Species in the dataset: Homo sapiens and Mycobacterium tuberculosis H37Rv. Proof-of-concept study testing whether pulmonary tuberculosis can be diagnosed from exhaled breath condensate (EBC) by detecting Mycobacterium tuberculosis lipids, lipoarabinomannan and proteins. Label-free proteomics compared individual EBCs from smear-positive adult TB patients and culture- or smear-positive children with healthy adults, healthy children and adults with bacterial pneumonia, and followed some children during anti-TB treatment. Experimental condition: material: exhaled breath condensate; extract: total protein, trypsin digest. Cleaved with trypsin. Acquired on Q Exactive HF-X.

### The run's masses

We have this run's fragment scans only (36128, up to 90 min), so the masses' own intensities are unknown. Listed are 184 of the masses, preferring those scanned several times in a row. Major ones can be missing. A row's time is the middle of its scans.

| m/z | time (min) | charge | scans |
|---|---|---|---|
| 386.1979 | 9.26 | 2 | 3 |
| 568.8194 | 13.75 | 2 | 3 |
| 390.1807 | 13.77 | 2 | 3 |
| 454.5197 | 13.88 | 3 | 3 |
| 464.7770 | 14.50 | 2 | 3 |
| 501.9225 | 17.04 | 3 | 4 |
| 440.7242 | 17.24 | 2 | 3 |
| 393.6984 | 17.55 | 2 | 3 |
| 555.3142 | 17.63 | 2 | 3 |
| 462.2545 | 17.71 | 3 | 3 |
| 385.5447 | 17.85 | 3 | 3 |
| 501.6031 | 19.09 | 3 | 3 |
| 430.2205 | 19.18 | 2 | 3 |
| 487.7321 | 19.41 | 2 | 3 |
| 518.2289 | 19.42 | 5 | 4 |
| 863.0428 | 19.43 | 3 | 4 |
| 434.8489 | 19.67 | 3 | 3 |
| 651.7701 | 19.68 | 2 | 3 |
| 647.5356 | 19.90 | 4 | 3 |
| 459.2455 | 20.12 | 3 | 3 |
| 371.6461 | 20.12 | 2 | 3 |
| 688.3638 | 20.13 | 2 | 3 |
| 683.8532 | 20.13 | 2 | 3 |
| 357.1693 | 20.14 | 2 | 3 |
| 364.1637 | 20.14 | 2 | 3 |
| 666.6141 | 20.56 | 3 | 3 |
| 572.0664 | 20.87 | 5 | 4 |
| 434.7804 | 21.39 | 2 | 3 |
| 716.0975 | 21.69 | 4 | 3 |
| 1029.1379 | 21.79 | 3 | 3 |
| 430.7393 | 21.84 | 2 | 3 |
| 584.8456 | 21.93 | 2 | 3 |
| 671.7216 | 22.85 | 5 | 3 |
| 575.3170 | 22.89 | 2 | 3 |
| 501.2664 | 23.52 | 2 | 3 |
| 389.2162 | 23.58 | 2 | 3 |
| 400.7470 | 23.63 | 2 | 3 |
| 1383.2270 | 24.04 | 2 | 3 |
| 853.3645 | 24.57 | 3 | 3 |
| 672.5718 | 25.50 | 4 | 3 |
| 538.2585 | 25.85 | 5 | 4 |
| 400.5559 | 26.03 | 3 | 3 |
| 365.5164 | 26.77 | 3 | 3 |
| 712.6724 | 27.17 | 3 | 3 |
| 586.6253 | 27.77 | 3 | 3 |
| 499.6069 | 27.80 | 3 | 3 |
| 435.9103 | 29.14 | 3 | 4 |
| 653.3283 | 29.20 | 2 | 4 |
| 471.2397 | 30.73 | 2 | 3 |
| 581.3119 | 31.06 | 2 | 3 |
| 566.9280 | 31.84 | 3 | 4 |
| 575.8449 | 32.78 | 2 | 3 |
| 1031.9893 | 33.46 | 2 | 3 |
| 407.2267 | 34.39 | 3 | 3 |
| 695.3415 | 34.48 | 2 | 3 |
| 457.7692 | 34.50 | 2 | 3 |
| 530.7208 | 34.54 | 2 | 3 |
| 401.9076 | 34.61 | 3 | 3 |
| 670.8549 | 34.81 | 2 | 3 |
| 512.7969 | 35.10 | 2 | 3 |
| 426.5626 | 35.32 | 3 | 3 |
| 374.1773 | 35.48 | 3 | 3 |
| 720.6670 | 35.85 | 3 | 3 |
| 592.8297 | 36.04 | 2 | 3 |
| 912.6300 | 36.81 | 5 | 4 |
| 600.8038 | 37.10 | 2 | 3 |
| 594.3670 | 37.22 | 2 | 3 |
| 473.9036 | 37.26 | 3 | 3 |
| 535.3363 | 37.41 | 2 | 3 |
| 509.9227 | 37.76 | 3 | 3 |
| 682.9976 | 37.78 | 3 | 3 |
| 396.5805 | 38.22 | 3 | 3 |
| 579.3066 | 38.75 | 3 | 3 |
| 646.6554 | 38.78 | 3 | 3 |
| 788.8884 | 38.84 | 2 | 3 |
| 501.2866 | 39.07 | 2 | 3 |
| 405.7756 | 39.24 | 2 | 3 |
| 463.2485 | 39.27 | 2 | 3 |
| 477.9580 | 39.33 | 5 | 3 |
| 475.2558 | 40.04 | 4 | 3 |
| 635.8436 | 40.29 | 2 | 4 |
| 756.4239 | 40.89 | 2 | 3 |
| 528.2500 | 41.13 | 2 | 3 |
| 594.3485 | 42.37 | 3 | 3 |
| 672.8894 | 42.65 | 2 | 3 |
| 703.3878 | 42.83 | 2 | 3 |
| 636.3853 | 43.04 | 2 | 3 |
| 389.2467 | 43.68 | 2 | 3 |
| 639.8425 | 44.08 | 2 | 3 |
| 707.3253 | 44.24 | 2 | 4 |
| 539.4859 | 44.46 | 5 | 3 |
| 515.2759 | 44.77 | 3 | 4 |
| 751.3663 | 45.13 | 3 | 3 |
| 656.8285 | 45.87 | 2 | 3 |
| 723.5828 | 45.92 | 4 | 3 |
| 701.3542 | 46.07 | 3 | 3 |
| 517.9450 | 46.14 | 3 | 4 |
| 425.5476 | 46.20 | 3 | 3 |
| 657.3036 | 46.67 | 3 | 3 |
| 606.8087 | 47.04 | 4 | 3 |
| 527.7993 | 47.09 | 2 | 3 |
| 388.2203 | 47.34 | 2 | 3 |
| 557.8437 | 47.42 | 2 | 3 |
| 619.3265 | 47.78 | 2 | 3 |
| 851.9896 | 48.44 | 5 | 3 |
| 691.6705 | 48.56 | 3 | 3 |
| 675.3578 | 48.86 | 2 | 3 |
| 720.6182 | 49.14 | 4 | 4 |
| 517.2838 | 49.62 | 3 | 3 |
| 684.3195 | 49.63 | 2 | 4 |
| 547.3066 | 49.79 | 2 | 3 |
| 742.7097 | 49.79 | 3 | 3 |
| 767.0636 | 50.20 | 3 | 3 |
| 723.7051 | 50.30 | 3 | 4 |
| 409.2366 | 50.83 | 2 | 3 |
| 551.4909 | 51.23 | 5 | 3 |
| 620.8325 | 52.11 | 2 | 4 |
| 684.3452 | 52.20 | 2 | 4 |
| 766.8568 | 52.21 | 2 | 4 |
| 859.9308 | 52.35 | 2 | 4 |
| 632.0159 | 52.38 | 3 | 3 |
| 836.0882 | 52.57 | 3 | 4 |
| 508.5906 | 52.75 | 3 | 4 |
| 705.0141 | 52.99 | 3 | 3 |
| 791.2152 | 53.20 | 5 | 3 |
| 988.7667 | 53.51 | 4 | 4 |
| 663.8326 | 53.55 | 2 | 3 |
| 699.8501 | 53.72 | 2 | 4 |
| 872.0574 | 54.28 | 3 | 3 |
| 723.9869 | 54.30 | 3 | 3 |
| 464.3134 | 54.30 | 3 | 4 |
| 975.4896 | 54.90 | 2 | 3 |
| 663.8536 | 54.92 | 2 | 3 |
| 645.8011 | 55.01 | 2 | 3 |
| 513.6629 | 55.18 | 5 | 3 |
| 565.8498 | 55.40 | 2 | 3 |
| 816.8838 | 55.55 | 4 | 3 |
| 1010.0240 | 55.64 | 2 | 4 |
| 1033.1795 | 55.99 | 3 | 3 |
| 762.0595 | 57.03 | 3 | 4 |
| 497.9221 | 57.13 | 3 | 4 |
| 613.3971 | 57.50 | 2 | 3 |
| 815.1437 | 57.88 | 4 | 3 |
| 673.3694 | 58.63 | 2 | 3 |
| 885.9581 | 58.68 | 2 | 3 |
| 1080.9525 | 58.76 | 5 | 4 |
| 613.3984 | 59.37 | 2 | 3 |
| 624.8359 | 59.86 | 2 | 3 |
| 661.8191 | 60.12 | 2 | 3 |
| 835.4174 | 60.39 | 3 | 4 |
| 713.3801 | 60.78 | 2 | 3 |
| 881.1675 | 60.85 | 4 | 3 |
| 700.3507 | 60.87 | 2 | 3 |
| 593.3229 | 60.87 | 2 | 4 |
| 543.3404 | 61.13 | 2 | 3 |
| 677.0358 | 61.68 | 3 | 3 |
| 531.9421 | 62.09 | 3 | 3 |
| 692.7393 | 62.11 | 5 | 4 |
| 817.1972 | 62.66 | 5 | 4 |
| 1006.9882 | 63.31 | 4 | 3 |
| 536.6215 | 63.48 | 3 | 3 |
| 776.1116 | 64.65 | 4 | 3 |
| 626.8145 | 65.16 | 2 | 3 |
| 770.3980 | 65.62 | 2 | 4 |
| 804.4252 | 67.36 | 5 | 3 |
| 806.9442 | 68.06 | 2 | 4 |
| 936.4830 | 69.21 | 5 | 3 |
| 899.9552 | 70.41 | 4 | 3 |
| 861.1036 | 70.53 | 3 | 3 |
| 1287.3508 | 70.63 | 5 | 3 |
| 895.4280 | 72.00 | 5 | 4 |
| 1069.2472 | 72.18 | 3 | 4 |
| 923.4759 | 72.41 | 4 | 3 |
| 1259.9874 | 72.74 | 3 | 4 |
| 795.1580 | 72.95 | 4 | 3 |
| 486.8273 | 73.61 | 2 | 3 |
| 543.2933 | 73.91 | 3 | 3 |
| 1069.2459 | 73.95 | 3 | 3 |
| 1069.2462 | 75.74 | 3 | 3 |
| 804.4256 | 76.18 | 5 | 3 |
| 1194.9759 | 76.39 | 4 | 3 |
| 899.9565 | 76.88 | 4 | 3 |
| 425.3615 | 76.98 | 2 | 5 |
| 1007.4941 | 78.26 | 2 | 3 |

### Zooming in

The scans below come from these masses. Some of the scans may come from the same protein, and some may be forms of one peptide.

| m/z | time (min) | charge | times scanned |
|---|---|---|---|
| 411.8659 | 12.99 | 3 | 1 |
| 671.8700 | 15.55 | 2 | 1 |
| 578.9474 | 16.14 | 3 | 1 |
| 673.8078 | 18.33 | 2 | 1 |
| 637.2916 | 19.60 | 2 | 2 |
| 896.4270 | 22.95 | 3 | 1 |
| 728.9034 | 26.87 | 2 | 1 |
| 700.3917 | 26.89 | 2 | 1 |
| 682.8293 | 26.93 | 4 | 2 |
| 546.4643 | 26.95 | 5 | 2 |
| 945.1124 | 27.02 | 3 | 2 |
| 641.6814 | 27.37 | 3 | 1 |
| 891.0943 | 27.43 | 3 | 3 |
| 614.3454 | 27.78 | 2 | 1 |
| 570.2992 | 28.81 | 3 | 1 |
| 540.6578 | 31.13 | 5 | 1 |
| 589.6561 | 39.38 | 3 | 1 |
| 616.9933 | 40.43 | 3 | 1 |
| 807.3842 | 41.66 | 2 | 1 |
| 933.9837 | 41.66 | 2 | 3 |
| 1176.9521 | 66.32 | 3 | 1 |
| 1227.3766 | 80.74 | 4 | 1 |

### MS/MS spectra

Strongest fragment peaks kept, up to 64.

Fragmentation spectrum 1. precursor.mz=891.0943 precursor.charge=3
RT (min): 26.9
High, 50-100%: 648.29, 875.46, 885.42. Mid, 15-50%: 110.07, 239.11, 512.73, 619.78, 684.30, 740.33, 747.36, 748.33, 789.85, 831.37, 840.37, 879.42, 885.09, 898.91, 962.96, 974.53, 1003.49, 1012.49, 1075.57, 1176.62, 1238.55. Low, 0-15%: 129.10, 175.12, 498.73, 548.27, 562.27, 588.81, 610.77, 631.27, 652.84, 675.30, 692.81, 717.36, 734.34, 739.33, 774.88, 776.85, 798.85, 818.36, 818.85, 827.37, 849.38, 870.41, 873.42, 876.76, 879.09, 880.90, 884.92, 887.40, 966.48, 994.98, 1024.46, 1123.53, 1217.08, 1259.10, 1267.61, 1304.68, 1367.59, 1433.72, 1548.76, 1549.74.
Peak identities:
648.29 y5
885.42 precursor-NH3+++
875.46 y7
885.09 precursor-H2O+++
747.36 y6
840.37 b14-H2O++
110.07 H immonium
1075.57 y9
748.33 b12++
974.53 y8
619.78 b10++
1176.62 y10
1003.49 b17-H2O++
512.73 b8++
684.30 b11++
789.85 b13-H2O++
1238.55 b10
962.96 b16++
1012.49 b17++
239.11 b2
740.33 b6
898.91 b15++
849.38 b14++
562.27 b9++
175.12 y1
1024.46 b8
1548.76 y13
610.77 b10-H2O++
1123.53 b9
1217.08 y20++
798.85 b13++
1367.59 b11
717.36 y12++
1304.68 y11
1267.61 y21++
774.88 y13++
1433.72 y12
966.48 y16++
588.81 y10++
887.40 b7
739.33 b12-H2O++
1259.10 y21-NH3++
675.30 b11-H2O++
631.27 y5-NH3
652.84 y11++
Candidate: HTTERDFHVDEQTTVKVPMMNR
Conf.: 99%

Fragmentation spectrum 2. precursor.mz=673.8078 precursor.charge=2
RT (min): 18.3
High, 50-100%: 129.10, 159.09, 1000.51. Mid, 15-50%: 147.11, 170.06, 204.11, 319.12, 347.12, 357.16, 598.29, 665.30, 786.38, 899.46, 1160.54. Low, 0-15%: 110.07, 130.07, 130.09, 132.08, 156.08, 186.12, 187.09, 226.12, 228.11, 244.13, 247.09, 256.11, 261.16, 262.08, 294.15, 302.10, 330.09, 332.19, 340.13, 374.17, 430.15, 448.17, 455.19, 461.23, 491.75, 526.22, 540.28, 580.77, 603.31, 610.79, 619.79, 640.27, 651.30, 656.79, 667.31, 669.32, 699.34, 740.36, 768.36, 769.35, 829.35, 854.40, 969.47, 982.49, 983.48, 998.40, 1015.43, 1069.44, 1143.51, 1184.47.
Peak identities:
159.09 W immonium
129.10 y1-H2O
1000.51 y9
786.38 y7
347.12 b2
899.46 y8
319.12 a2
1160.54 y10
665.30 precursor-NH3++
147.11 y1
598.29 y5
699.34 y6
332.19 y3
110.07 H immonium
461.23 y4
448.17 b3
261.16 y2
580.77 y10++
130.09 y1-NH3
491.75 y9-H2O++
430.15 b3-H2O
455.19 int STHE
983.48 y9-NH3
982.49 y9-H2O
1143.51 y10-NH3
769.35 y7-NH3
244.13 y2-NH3
1015.43 b8
262.08 int C(+57.02)T
768.36 y7-H2O
Candidate: WC(+57.02)TISTHEANK
Conf.: 99%

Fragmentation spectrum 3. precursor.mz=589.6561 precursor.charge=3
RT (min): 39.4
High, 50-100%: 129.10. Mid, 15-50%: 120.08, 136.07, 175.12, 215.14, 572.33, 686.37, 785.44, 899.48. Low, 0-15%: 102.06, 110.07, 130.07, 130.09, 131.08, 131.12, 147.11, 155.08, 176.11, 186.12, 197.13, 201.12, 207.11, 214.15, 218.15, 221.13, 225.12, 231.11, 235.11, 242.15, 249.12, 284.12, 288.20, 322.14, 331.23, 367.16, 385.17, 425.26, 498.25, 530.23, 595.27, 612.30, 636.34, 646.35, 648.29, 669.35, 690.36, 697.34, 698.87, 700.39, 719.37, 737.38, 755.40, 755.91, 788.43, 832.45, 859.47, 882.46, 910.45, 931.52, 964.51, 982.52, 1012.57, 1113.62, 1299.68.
Peak identities:
686.37 y5
899.48 y7
120.08 F immonium
572.33 y4
785.44 y6
215.14 a2
175.12 y1
698.87 y12++
110.07 H immonium
425.26 y3
284.12 int PGE
737.38 b7-H2O
288.20 y2
385.17 int PGET
1012.57 y8
225.12 b2-H2O
755.40 b7
155.08 int PG
690.36 y12-NH3++
612.30 int PGETLN
636.34 b6-H2O
102.06 a1
882.46 y7-NH3
1113.62 y9
669.35 y5-NH3
1299.68 y11
982.52 b9
964.51 b9-H2O
498.25 int PGETL
Candidate: ELKPGETLNVNFHLR
Conf.: 99%

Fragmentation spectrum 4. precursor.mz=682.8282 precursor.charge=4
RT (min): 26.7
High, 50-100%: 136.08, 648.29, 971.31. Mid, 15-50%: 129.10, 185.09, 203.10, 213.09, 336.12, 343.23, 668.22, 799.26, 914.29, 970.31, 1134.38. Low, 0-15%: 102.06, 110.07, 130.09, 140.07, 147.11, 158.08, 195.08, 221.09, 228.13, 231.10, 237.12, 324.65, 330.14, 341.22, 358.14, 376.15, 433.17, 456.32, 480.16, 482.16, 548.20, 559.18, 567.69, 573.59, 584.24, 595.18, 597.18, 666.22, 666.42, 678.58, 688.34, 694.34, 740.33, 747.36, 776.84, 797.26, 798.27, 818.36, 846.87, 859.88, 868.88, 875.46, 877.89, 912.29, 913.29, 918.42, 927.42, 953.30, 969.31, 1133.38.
Peak identities:
648.29 y5
868.88 b14-H2O++
110.07 H immonium
747.36 y6
324.65 y5++
918.42 b15-H2O++
875.46 y7
694.34 b17+++
776.84 b12++
818.36 b13-H2O++
102.06 E immonium
678.58 precursor-NH3++++
927.42 b15++
877.89 b14++
740.33 b6
Candidate: HTTERDFH(+57.02)VDEQTTVKVPMMNR
Conf.: 25%
Alternatives: HTTERDFHVDE(+57.02)QTTVKVPMMNR (5%)

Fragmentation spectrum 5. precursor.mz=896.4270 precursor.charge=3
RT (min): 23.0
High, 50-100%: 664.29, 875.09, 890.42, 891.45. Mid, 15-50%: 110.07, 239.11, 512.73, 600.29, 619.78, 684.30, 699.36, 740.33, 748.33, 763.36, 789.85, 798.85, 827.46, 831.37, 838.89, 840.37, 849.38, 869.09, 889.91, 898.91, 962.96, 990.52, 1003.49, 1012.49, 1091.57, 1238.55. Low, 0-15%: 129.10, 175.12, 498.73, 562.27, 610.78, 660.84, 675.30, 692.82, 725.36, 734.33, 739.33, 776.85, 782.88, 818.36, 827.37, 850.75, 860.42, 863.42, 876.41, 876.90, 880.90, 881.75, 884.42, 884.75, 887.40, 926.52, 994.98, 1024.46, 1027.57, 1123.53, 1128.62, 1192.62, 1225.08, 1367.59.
Relative to scan 1, the neutral mass is about 16.00 Da heavier. Shared peaks include scan 1's b11++, b12++, b13++, b14++, b15++, b16++, b17++ and y1. Moved by the same mass: that scan's y5 to 664.29, y6 to 763.36, y7 to 891.45, y8 to 990.52, y9 to 1091.57.
Peak identities:
875.09 precursor-CH4SO+++
664.29 y5
890.42 precursor-H2O+++
891.45 y7
600.29 y5-CH4SO
763.36 y6
840.37 b14-H2O++
748.33 b12++
827.46 y7-CH4SO
110.07 H immonium
1003.49 b17-H2O++
619.78 b10++
889.91 b15-H2O++
962.96 b16++
789.85 b13-H2O++
699.36 y6-CH4SO
684.30 b11++
1012.49 b17++
740.33 b6
1238.55 b10
512.73 b8++
1091.57 y9
990.52 y8
898.91 b15++
798.85 b13++
239.11 b2
849.38 b14++
1123.53 b9
1192.62 y10
1024.46 b8
926.52 y8-CH4SO
1027.57 y9-CH4SO
562.27 b9++
1128.62 y10-CH4SO
725.36 y12++
887.40 b7
610.78 b10-H2O++
1367.59 b11
739.33 b12-H2O++
782.88 y13++
175.12 y1
660.84 y11++
675.30 b11-H2O++
1225.08 y20++
Candidate: HTTERDFHVDEQTTVKVPMM(+15.99)NR
Conf.: 55%
Alternatives: HTTERDFHVDEQTTVKVPM(+15.99)MNR (45%)

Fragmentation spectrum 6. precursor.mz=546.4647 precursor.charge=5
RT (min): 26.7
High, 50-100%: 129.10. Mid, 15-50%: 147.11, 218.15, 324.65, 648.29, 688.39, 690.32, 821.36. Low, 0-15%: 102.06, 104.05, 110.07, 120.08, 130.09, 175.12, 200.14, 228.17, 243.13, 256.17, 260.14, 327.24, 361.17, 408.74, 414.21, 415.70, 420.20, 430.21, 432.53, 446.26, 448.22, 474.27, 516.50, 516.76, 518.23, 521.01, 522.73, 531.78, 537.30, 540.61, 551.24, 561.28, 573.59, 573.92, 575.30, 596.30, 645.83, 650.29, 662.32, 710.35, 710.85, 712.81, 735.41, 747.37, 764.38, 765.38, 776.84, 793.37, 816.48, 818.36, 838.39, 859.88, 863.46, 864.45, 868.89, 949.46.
Peak identities:
648.29 y5
324.65 y5++
868.89 b14-H2O++
110.07 H immonium
551.24 y4
104.05 M immonium
102.06 E immonium
327.24 int VKV
420.20 y3
432.53 b10+++
120.08 F immonium
518.23 b12+++
776.84 b12++
361.17 b8+++
712.81 b11++
747.37 y6
175.12 y1
818.36 b13-H2O++
Candidate: HTTERDFH(+57.02)VDEQTTVKVPMMNR
Conf.: 15%
Alternatives: H(+57.02)TTERDFHVDEQTTVKVPMMNR (15%)

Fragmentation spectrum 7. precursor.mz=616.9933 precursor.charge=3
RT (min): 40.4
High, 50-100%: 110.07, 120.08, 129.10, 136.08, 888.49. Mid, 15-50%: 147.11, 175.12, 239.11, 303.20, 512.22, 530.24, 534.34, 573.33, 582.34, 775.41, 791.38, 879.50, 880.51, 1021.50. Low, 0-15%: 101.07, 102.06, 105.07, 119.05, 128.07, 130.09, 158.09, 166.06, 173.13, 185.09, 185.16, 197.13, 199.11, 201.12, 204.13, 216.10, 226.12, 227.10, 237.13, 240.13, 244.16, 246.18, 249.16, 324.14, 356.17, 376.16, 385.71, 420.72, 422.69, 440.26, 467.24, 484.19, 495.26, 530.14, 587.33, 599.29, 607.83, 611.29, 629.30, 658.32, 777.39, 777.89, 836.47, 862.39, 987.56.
Peak identities:
136.08 Y immonium
888.49 y8
120.08 F immonium
775.41 y7
175.12 y1
534.34 y4
102.06 E immonium
862.39 b7
101.07 Q immonium
987.56 y9
658.32 b12++
422.69 b7-H2O++
158.09 y1-NH3
Candidate: YPEKQDTVID(-18.01)GSFIVR
Conf.: 15%
Alternatives: YPEKQDTVLD(-18.01)GSFIVR (15%); YPEKQDTVIDGS(-18.01)FIVR (10%)

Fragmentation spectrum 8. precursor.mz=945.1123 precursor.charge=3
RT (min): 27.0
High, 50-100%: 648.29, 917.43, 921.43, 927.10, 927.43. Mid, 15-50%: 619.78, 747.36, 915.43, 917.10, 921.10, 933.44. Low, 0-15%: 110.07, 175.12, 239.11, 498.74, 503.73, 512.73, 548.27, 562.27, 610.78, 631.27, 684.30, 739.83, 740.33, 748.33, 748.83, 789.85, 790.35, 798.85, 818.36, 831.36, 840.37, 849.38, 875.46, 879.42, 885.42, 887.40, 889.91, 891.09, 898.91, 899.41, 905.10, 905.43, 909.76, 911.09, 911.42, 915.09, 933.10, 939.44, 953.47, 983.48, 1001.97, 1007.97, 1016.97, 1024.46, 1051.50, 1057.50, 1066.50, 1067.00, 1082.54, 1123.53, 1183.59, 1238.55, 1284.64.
Against scan 1, this peptide measures about 162.05 Da heavier. Shared peaks include scan 1's b11++, b12++, b13++, b14++, b15++, y1, y5 and y6.
Peak identities:
648.29 y5
747.36 y6
619.78 b10++
110.07 H immonium
512.73 b8++
939.44 precursor-NH3+++
748.83 b12++ iso1
684.30 b11++
889.91 b15-H2O++
748.33 b12++
840.37 b14-H2O++
1238.55 b10
740.33 b6
239.11 b2
562.27 b9++
790.35 b13-NH3++
1024.46 b8
905.43 y14++
798.85 b13++
789.85 b13-H2O++
175.12 y1
849.38 b14++
1123.53 b9
898.91 b15++
887.40 b7
610.78 b10-H2O++
739.83 b12-NH3++
631.27 y5-NH3
503.73 b8-H2O++
Candidate: HTTERDFHVDEQTTVK(+162.05)VPMMNR
Conf.: 65%

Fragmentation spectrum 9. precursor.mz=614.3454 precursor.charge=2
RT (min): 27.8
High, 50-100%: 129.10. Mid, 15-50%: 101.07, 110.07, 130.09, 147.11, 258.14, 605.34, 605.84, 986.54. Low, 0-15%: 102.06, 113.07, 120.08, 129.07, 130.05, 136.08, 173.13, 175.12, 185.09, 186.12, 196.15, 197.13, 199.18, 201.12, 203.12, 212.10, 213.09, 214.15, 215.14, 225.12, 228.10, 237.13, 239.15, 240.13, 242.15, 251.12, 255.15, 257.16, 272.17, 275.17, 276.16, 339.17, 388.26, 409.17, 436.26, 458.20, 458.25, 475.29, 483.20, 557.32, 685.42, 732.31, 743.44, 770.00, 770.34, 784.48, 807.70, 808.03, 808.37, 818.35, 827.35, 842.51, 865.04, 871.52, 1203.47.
Peak identities:
986.54 y8
605.84 precursor-NH3++
605.34 precursor-H2O++
101.07 a1
685.42 y5
214.15 a2
175.12 y1
458.25 y3
557.32 y4
871.52 y7
272.17 y2
242.15 b2
436.26 y7++
339.17 b3-H2O
225.12 b2-NH3
784.48 y6
255.15 y2-NH3
Candidate: QIDSVKVWPR
Conf.: 99%

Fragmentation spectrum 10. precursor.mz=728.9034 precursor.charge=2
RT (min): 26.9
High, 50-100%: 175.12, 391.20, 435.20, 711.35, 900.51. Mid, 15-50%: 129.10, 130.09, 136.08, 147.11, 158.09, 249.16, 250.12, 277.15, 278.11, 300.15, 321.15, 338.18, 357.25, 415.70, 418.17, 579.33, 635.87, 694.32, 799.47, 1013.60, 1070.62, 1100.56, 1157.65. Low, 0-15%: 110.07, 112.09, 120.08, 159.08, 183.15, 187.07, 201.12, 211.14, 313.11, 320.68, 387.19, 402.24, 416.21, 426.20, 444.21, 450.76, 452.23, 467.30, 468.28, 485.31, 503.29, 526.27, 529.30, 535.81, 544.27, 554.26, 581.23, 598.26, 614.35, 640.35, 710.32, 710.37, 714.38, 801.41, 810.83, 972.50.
Peak identities:
900.51 y7
1070.62 y9
1157.65 y10
357.25 y3
147.11 y1
579.33 y10++
129.10 y1-H2O
635.87 y11++
799.47 y6
300.15 b3
1013.60 y8
1100.56 b10
130.09 y1-NH3
187.07 b2
535.81 y9++
444.21 b5
614.35 y5
468.28 y4-NH3
416.21 a5
426.20 b5-H2O
544.27 int TK(+57.02)EQ
972.50 b9
485.31 y4
467.30 y4-H2O
387.19 b4
450.76 y7++
159.08 a2
529.30 int ITK(+57.02)E
Candidate: ADLSGITK(+57.02)EQPLK
Conf.: 75%

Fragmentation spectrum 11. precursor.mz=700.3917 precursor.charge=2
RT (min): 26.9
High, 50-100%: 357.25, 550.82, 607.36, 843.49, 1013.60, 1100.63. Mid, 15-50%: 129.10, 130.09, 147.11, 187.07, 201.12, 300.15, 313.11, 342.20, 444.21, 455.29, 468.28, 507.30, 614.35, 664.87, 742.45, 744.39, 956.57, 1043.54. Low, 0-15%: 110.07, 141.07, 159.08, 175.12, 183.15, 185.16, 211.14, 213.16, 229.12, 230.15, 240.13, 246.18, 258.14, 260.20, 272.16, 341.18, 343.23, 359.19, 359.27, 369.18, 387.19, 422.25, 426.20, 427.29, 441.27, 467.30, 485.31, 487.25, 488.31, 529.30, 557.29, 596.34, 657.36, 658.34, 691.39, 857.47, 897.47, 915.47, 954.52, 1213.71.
Peak identities:
843.49 y7
1100.63 y10
1013.60 y9
550.82 y10++
607.36 y11++
357.25 y3
147.11 y1
129.10 y1-H2O
1043.54 b10
507.30 y9++
742.45 y6
300.15 b3
130.09 y1-NH3
187.07 b2
956.57 y8
614.35 y5
444.21 b5
201.12 int LS
468.28 y4-NH3
664.87 y12++
426.20 b5-H2O
529.30 a6
915.47 b9
230.15 int TK
691.39 precursor-H2O++
387.19 b4
258.14 int KE
485.31 y4
467.30 y4-H2O
260.20 y2
183.15 int PL-CO
369.18 b4-H2O
557.29 b6
211.14 int PL
159.08 a2
359.19 a4
487.25 int TKEQ
1213.71 y11
343.23 int ITK
272.16 a3
596.34 y5-H2O
240.13 int KE-H2O
229.12 int DL
422.25 y7++
897.47 b9-H2O
658.34 b7
Candidate: ADLSGITKEQPLK
Conf.: 99%

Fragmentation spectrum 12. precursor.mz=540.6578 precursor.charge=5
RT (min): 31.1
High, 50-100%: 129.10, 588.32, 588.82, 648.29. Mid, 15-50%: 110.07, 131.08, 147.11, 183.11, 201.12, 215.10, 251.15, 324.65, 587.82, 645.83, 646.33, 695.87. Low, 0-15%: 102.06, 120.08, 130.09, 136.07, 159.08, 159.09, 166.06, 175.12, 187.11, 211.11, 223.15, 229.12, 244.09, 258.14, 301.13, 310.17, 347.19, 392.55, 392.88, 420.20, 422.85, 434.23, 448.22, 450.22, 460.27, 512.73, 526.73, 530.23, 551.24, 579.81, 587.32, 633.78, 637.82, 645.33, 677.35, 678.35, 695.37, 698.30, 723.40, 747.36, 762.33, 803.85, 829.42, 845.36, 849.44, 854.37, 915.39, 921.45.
Compared with scan 1, the neutral mass is about 27.99 Da heavier. The peaks in common include that scan's y1, y5, y6 and y10++. Shifted by that mass, divided by the ion's charge: that scan's b7 to 915.39, b8++ to 526.73, b10++ to 633.78, b11++ to 698.30, b12++ to 762.33.
Peak identities:
588.82 y10++
648.29 y5
110.07 H immonium
324.65 y5++
420.20 y3
392.88 y10+++
551.24 y4
579.81 y10-H2O++
762.33 b12++
633.78 b10++
698.30 b11++
747.36 y6
175.12 y1
422.85 b10+++
915.39 b7
102.06 E immonium
854.37 b14-H2O++
120.08 F immonium
526.73 b8++
803.85 b13-H2O++
166.06 b1
Candidate: (+27.99)-HTTERDFHVDEQTTVKVPMMNR
Conf.: 80%

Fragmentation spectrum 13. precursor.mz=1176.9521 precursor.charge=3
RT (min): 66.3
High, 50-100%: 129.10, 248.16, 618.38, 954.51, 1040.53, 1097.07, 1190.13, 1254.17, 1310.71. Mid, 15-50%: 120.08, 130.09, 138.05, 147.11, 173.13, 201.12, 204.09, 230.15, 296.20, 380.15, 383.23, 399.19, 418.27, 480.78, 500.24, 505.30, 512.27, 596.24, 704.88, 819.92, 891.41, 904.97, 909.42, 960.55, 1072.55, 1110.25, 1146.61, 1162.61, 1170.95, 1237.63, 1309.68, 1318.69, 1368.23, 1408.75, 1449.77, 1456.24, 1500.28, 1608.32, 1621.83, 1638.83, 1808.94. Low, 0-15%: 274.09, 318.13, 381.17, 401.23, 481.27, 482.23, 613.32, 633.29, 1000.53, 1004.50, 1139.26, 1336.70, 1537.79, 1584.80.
Peak identities:
1190.13 y23++
248.16 y2
1254.17 y24++
129.10 y1-H2O
1097.07 y21++
1310.71 y25++
1040.53 y20++
618.38 y6
954.51 y18++
1368.23 y26++
147.11 y1
201.12 b2
909.42 b8
1309.68 y12
1170.95 precursor-H2O+++
480.78 y9++
296.20 b3-H2O
1146.61 y22++
1638.83 y15
130.09 y1-NH3
904.97 y17++
1162.61 y11
1072.55 y30+++
418.27 y4
505.30 y5
960.55 y9
1500.28 y28++
819.92 y15++
120.08 F immonium
230.15 y2-H2O
1318.69 b12-H2O
173.13 a2
891.41 b8-H2O
1608.32 y30++
1621.83 b15
1237.63 b11
1808.94 y17
1408.75 y13
1456.24 b27++
1110.25 y31+++
704.88 y13++
512.27 b5-H2O
383.23 b4-H2O
1139.26 y32+++
1336.70 b12
1584.80 b30++
1537.79 y14
613.32 b6-H2O
1004.50 b9-H2O
Candidate: LSISETYDLKSVLGDVGITEVFSDRADLSGITK
Conf.: 99%

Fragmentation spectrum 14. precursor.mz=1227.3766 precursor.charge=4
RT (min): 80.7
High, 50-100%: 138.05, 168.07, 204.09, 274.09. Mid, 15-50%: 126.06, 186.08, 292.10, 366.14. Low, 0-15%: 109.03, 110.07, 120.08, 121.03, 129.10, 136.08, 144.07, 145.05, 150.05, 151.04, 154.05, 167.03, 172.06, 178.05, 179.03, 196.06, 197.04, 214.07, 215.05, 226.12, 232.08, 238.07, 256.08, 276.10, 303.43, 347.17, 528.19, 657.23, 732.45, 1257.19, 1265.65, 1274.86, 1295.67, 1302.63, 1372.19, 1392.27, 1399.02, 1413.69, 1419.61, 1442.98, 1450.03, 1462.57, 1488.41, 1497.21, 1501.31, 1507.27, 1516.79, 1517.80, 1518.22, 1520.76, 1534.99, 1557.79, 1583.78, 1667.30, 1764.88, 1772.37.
Peak identities: none
Candidate: unassigned

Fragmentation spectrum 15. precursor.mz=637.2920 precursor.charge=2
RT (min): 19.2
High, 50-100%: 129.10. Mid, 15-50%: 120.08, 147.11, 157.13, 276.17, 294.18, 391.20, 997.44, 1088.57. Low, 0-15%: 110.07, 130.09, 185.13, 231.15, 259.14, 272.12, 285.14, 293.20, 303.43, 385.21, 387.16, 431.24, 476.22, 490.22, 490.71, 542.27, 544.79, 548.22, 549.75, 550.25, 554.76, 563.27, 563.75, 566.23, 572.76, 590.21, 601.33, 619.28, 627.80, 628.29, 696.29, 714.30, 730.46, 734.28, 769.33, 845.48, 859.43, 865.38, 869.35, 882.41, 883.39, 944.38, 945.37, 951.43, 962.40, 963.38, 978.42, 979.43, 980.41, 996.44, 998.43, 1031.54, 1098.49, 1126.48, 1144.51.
Peak identities: none
Candidate: no reliable match

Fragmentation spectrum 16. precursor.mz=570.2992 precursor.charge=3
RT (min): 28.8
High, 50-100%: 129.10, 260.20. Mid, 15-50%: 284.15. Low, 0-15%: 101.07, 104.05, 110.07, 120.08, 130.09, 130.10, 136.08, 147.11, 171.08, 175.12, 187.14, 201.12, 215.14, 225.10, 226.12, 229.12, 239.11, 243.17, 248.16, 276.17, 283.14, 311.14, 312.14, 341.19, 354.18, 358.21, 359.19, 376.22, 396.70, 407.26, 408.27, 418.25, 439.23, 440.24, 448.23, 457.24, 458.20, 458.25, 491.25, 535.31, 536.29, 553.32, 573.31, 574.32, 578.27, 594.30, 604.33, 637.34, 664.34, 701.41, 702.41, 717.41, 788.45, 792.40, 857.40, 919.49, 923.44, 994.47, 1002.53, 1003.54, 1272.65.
Peak identities: none
Candidate: unknown

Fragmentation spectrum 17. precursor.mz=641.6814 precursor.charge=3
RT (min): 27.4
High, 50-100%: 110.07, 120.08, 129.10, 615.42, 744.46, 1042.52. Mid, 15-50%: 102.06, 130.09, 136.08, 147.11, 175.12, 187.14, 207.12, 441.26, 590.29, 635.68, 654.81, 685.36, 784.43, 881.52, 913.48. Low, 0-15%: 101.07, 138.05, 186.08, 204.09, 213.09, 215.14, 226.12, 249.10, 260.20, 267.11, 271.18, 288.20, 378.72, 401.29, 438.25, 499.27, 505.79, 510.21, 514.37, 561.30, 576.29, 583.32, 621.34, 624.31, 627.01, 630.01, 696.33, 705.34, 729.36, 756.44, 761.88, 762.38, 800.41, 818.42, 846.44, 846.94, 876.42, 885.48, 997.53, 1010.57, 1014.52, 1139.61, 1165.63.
Peak identities:
110.07 H immonium
744.46 y6
1042.52 b9
615.42 y5
913.48 b8
441.26 y7++
175.12 y1
635.68 precursor-H2O+++
590.29 b10++
881.52 y7
654.81 b11++
784.43 b7
685.36 b6
187.14 a2
102.06 E immonium
101.07 Q immonium
705.34 b12++
514.37 y4
1014.52 a9
267.11 int EH
1139.61 y9
756.44 a7
1010.57 y8
885.48 a8
505.79 y8++
288.20 y2
846.94 y14-NH3++ iso1
249.10 int EH-H2O
401.29 y3
696.33 b12-H2O++
215.14 b2
818.42 b14++
561.30 y9-H2O++
762.38 b13++ iso1
761.88 b13++
271.18 y2-NH3
846.44 y14-NH3++
Candidate: TLREQGVEEHETLLLR
Conf.: 99%

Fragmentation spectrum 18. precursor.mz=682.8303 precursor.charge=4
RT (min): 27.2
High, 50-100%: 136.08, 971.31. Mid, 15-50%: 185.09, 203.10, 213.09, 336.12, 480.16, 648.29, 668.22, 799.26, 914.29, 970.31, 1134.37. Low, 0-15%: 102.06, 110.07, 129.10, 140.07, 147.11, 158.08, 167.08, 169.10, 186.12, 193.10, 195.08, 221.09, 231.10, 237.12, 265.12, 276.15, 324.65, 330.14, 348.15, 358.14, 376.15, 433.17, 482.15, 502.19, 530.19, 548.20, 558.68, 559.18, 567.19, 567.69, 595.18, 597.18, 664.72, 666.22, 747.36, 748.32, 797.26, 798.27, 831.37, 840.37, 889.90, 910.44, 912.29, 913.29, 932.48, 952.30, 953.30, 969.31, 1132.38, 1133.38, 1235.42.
Peak identities:
648.29 y5
110.07 H immonium
747.36 y6
102.06 E immonium
324.65 y5++
840.37 b14-H2O++
932.48 y7
889.90 b15-H2O++
Candidate: HTTERDFHVDEQTTVK(+57.02)VPMMNR
Conf.: 35%

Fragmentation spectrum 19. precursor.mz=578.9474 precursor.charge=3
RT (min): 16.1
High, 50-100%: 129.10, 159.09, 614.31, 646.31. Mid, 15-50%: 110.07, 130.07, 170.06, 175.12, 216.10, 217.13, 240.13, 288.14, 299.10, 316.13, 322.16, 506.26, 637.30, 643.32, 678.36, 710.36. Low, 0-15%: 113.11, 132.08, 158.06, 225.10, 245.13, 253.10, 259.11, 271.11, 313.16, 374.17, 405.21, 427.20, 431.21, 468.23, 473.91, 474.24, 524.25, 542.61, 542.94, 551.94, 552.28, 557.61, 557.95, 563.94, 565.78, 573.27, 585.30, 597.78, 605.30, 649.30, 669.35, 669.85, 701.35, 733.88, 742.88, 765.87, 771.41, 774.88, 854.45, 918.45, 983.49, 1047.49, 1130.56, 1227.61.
Peak identities:
646.31 y10++
614.31 y10-CH4SO++
159.09 W immonium
643.32 y5
506.26 y4
175.12 y1
710.36 y11++
678.36 y11-CH4SO++
322.16 y5++
316.13 b2
288.14 a2
110.07 H immonium
217.13 int PF-CO
637.30 y10-H2O++
557.95 precursor-CH4SO+++ iso1
597.78 y9++
771.41 y6
854.45 y7-CH4SO
374.17 int PFE
427.20 b3-NH3
405.21 y3
557.61 precursor-CH4SO+++
565.78 y9-CH4SO++
774.88 y12++
474.24 y11+++ iso1
983.49 y8-CH4SO
431.21 y10+++
245.13 int PF
573.27 precursor-NH3+++
473.91 y11+++
313.16 y5-H2O++
1047.49 y8
1227.61 y10-CH4SO
742.88 y12-CH4SO++
701.35 y11-H2O++
1130.56 y9-CH4SO
524.25 y8++
918.45 y7
649.30 int PFEM(+15.99)K
765.87 y12-H2O++
Candidate: WEKPFEM(+15.99)KHTTER
Conf.: 99%

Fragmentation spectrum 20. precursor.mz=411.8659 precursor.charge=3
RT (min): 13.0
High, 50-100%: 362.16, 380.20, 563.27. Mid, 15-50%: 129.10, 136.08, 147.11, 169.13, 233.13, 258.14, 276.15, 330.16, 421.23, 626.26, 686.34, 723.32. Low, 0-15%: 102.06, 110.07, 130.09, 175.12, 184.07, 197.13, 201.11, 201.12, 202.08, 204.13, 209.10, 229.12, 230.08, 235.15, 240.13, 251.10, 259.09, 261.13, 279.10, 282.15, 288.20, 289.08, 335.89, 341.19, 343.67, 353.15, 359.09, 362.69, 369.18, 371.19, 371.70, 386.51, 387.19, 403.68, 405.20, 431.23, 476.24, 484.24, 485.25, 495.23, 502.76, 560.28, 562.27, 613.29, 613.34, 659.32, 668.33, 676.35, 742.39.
Peak identities:
129.10 y1-H2O
136.08 Y immonium
147.11 y1
421.23 y8++
485.25 y5
130.09 y1-NH3
362.69 y7-H2O++
502.76 y9++
613.34 y6
110.07 H immonium
742.39 y7
371.70 y7++
204.13 y2
202.08 a2
102.06 E immonium
560.28 y10++
403.68 b7++
230.08 b2
341.19 y3
Candidate: NDYVEKGSHGK
Conf.: 99%

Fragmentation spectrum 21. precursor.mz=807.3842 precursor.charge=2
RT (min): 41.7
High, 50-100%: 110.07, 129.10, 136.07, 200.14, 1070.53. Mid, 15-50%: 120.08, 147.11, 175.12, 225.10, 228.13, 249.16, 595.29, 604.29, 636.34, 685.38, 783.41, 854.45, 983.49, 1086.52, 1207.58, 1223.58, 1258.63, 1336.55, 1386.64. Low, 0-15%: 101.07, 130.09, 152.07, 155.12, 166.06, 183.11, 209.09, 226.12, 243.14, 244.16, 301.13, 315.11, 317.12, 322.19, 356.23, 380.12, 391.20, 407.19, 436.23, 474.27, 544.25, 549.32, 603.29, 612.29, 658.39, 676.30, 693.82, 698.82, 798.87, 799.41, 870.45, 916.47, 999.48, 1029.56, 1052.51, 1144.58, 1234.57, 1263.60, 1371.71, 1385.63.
Peak identities:
110.07 H immonium
1070.53 y9
200.14 a2
136.07 Y immonium
228.13 b2
983.49 y8
854.45 y7
175.12 y1
636.34 y5
783.41 y6
1386.64 y11
120.08 F immonium
1223.58 y10
612.29 y10++
317.12 int YH(+15.99)
436.23 y3
693.82 y11++
1052.51 y9-H2O
549.32 y4
391.20 b3
603.29 y10-H2O++
322.19 y2
544.25 b4
Candidate: NLYH(+15.99)SEAFSINFR
Conf.: 70%

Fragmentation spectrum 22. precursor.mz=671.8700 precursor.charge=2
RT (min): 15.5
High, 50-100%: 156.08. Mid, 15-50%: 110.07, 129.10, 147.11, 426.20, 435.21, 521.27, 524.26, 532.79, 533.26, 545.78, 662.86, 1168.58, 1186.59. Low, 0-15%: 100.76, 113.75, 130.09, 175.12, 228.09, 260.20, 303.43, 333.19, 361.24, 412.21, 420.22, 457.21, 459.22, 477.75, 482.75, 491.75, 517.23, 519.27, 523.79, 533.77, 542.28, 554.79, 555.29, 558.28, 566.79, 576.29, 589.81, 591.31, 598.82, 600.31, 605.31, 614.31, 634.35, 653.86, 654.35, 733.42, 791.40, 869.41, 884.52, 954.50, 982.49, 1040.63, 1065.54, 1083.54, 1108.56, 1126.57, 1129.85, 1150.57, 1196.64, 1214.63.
Peak identities:
662.86 precursor-H2O++
110.07 H immonium
147.11 y1
129.10 y1-H2O
426.20 b7-H2O++
435.21 b7++
361.24 y3
260.20 y2
542.28 b9++
130.09 y1-NH3
589.81 b10-H2O++
459.22 b3
869.41 b7
982.49 b8
954.50 a8
482.75 b8-H2O++
1040.63 y9
491.75 b8++
884.52 y8
1083.54 b9
1065.54 b9-H2O
598.82 b10++
1196.64 b10
Candidate: (+27.99)-HHRPGQQITLK
Conf.: 70%

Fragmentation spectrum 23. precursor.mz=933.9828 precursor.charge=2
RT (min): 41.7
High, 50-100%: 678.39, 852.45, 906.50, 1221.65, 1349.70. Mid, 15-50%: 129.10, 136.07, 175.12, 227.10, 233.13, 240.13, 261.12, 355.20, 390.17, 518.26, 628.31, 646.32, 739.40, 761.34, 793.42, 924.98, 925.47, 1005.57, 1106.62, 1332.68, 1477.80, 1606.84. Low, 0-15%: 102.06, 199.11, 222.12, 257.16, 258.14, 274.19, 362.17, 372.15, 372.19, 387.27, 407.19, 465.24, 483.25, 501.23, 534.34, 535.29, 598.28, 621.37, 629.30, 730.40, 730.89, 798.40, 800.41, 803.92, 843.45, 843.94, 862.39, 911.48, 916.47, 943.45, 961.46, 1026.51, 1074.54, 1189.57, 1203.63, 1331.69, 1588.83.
Peak identities:
678.39 y6
1221.65 y11
1349.70 y12
906.50 y8
852.45 y15++
1106.62 y10
739.40 y13++
355.20 int PEK
793.42 y7
233.13 a2
925.47 precursor-NH3++
518.26 b4
261.12 b2
1005.57 y9
175.12 y1
390.17 b3
227.10 int PE
924.98 precursor-H2O++
240.13 int EK-H2O
136.07 Y immonium
1332.68 y12-NH3
761.34 b6
646.32 b5
1477.80 y13
1606.84 y14
628.31 b5-H2O
1189.57 b10
961.46 b8
372.15 b3-H2O
483.25 int PEKQ
274.19 y2
598.28 int PEKQD
843.94 y15-NH3++
803.92 y14++
1331.69 y12-H2O
862.39 b7
1074.54 b9
843.45 y15-H2O++
199.11 int PE-CO
257.16 y2-NH3
534.34 y4
387.27 y3
258.14 int EK
372.19 int KQD
730.89 y13-NH3++
102.06 E immonium
943.45 b8-H2O
621.37 y5
1203.63 y11-H2O
362.17 a3
730.40 y13-H2O++
1588.83 y14-H2O
501.23 b4-NH3
Candidate: YPEKQDTVIDGSFIVR
Conf.: 50%
Alternatives: YPEKQDTVLDGSFIVR (50%)

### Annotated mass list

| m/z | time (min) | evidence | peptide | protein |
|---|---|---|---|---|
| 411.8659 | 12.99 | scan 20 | NDYVEKGSHGK | - |
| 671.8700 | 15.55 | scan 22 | (+27.99)-HHRPGQQITLK (uncertain) | - |
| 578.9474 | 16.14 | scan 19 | WEKPFEM(+15.99)KHTTER | - |
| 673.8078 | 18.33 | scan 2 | WC(+57.02)TISTHEANK | - |
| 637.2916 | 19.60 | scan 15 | unlabelled | - |
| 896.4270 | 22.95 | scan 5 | HTTERDFHVDEQTTVKVPMM(+15.99)NR (site uncertain) | - |
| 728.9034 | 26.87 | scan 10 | ADLSGITK(+57.02)EQPLK (uncertain) | - |
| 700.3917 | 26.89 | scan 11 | ADLSGITKEQPLK | - |
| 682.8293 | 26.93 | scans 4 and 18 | HTTERDFHVDEQTTVK(+57.02)VPMMNR (only a guess) | - |
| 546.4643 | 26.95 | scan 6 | HTTERDFH(+57.02)VDEQTTVKVPMMNR (only a guess) | - |
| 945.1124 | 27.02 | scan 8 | HTTERDFHVDEQTTVK(+162.05)VPMMNR (uncertain) | - |
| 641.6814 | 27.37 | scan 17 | TLREQGVEEHETLLLR | TLN1 |
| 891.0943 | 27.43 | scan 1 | HTTERDFHVDEQTTVKVPMMNR | - |
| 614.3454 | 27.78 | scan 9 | QIDSVKVWPR | - |
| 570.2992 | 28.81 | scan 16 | unlabelled | - |
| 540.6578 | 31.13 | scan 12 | (+27.99)-HTTERDFHVDEQTTVKVPMMNR (uncertain) | - |
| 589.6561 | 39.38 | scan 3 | ELKPGETLNVNFHLR | - |
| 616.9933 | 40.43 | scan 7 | YPEKQDTVID(-18.01)GSFIVR (only a guess) | - |
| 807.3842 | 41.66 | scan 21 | NLYH(+15.99)SEAFSINFR (uncertain) | - |
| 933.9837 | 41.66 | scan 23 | YPEKQDTVIDGSFIVR (I or L uncertain) | - |
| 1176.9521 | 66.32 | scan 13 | LSISETYDLKSVLGDVGITEVFSDRADLSGITK | - |
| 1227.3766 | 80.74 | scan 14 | unlabelled | - |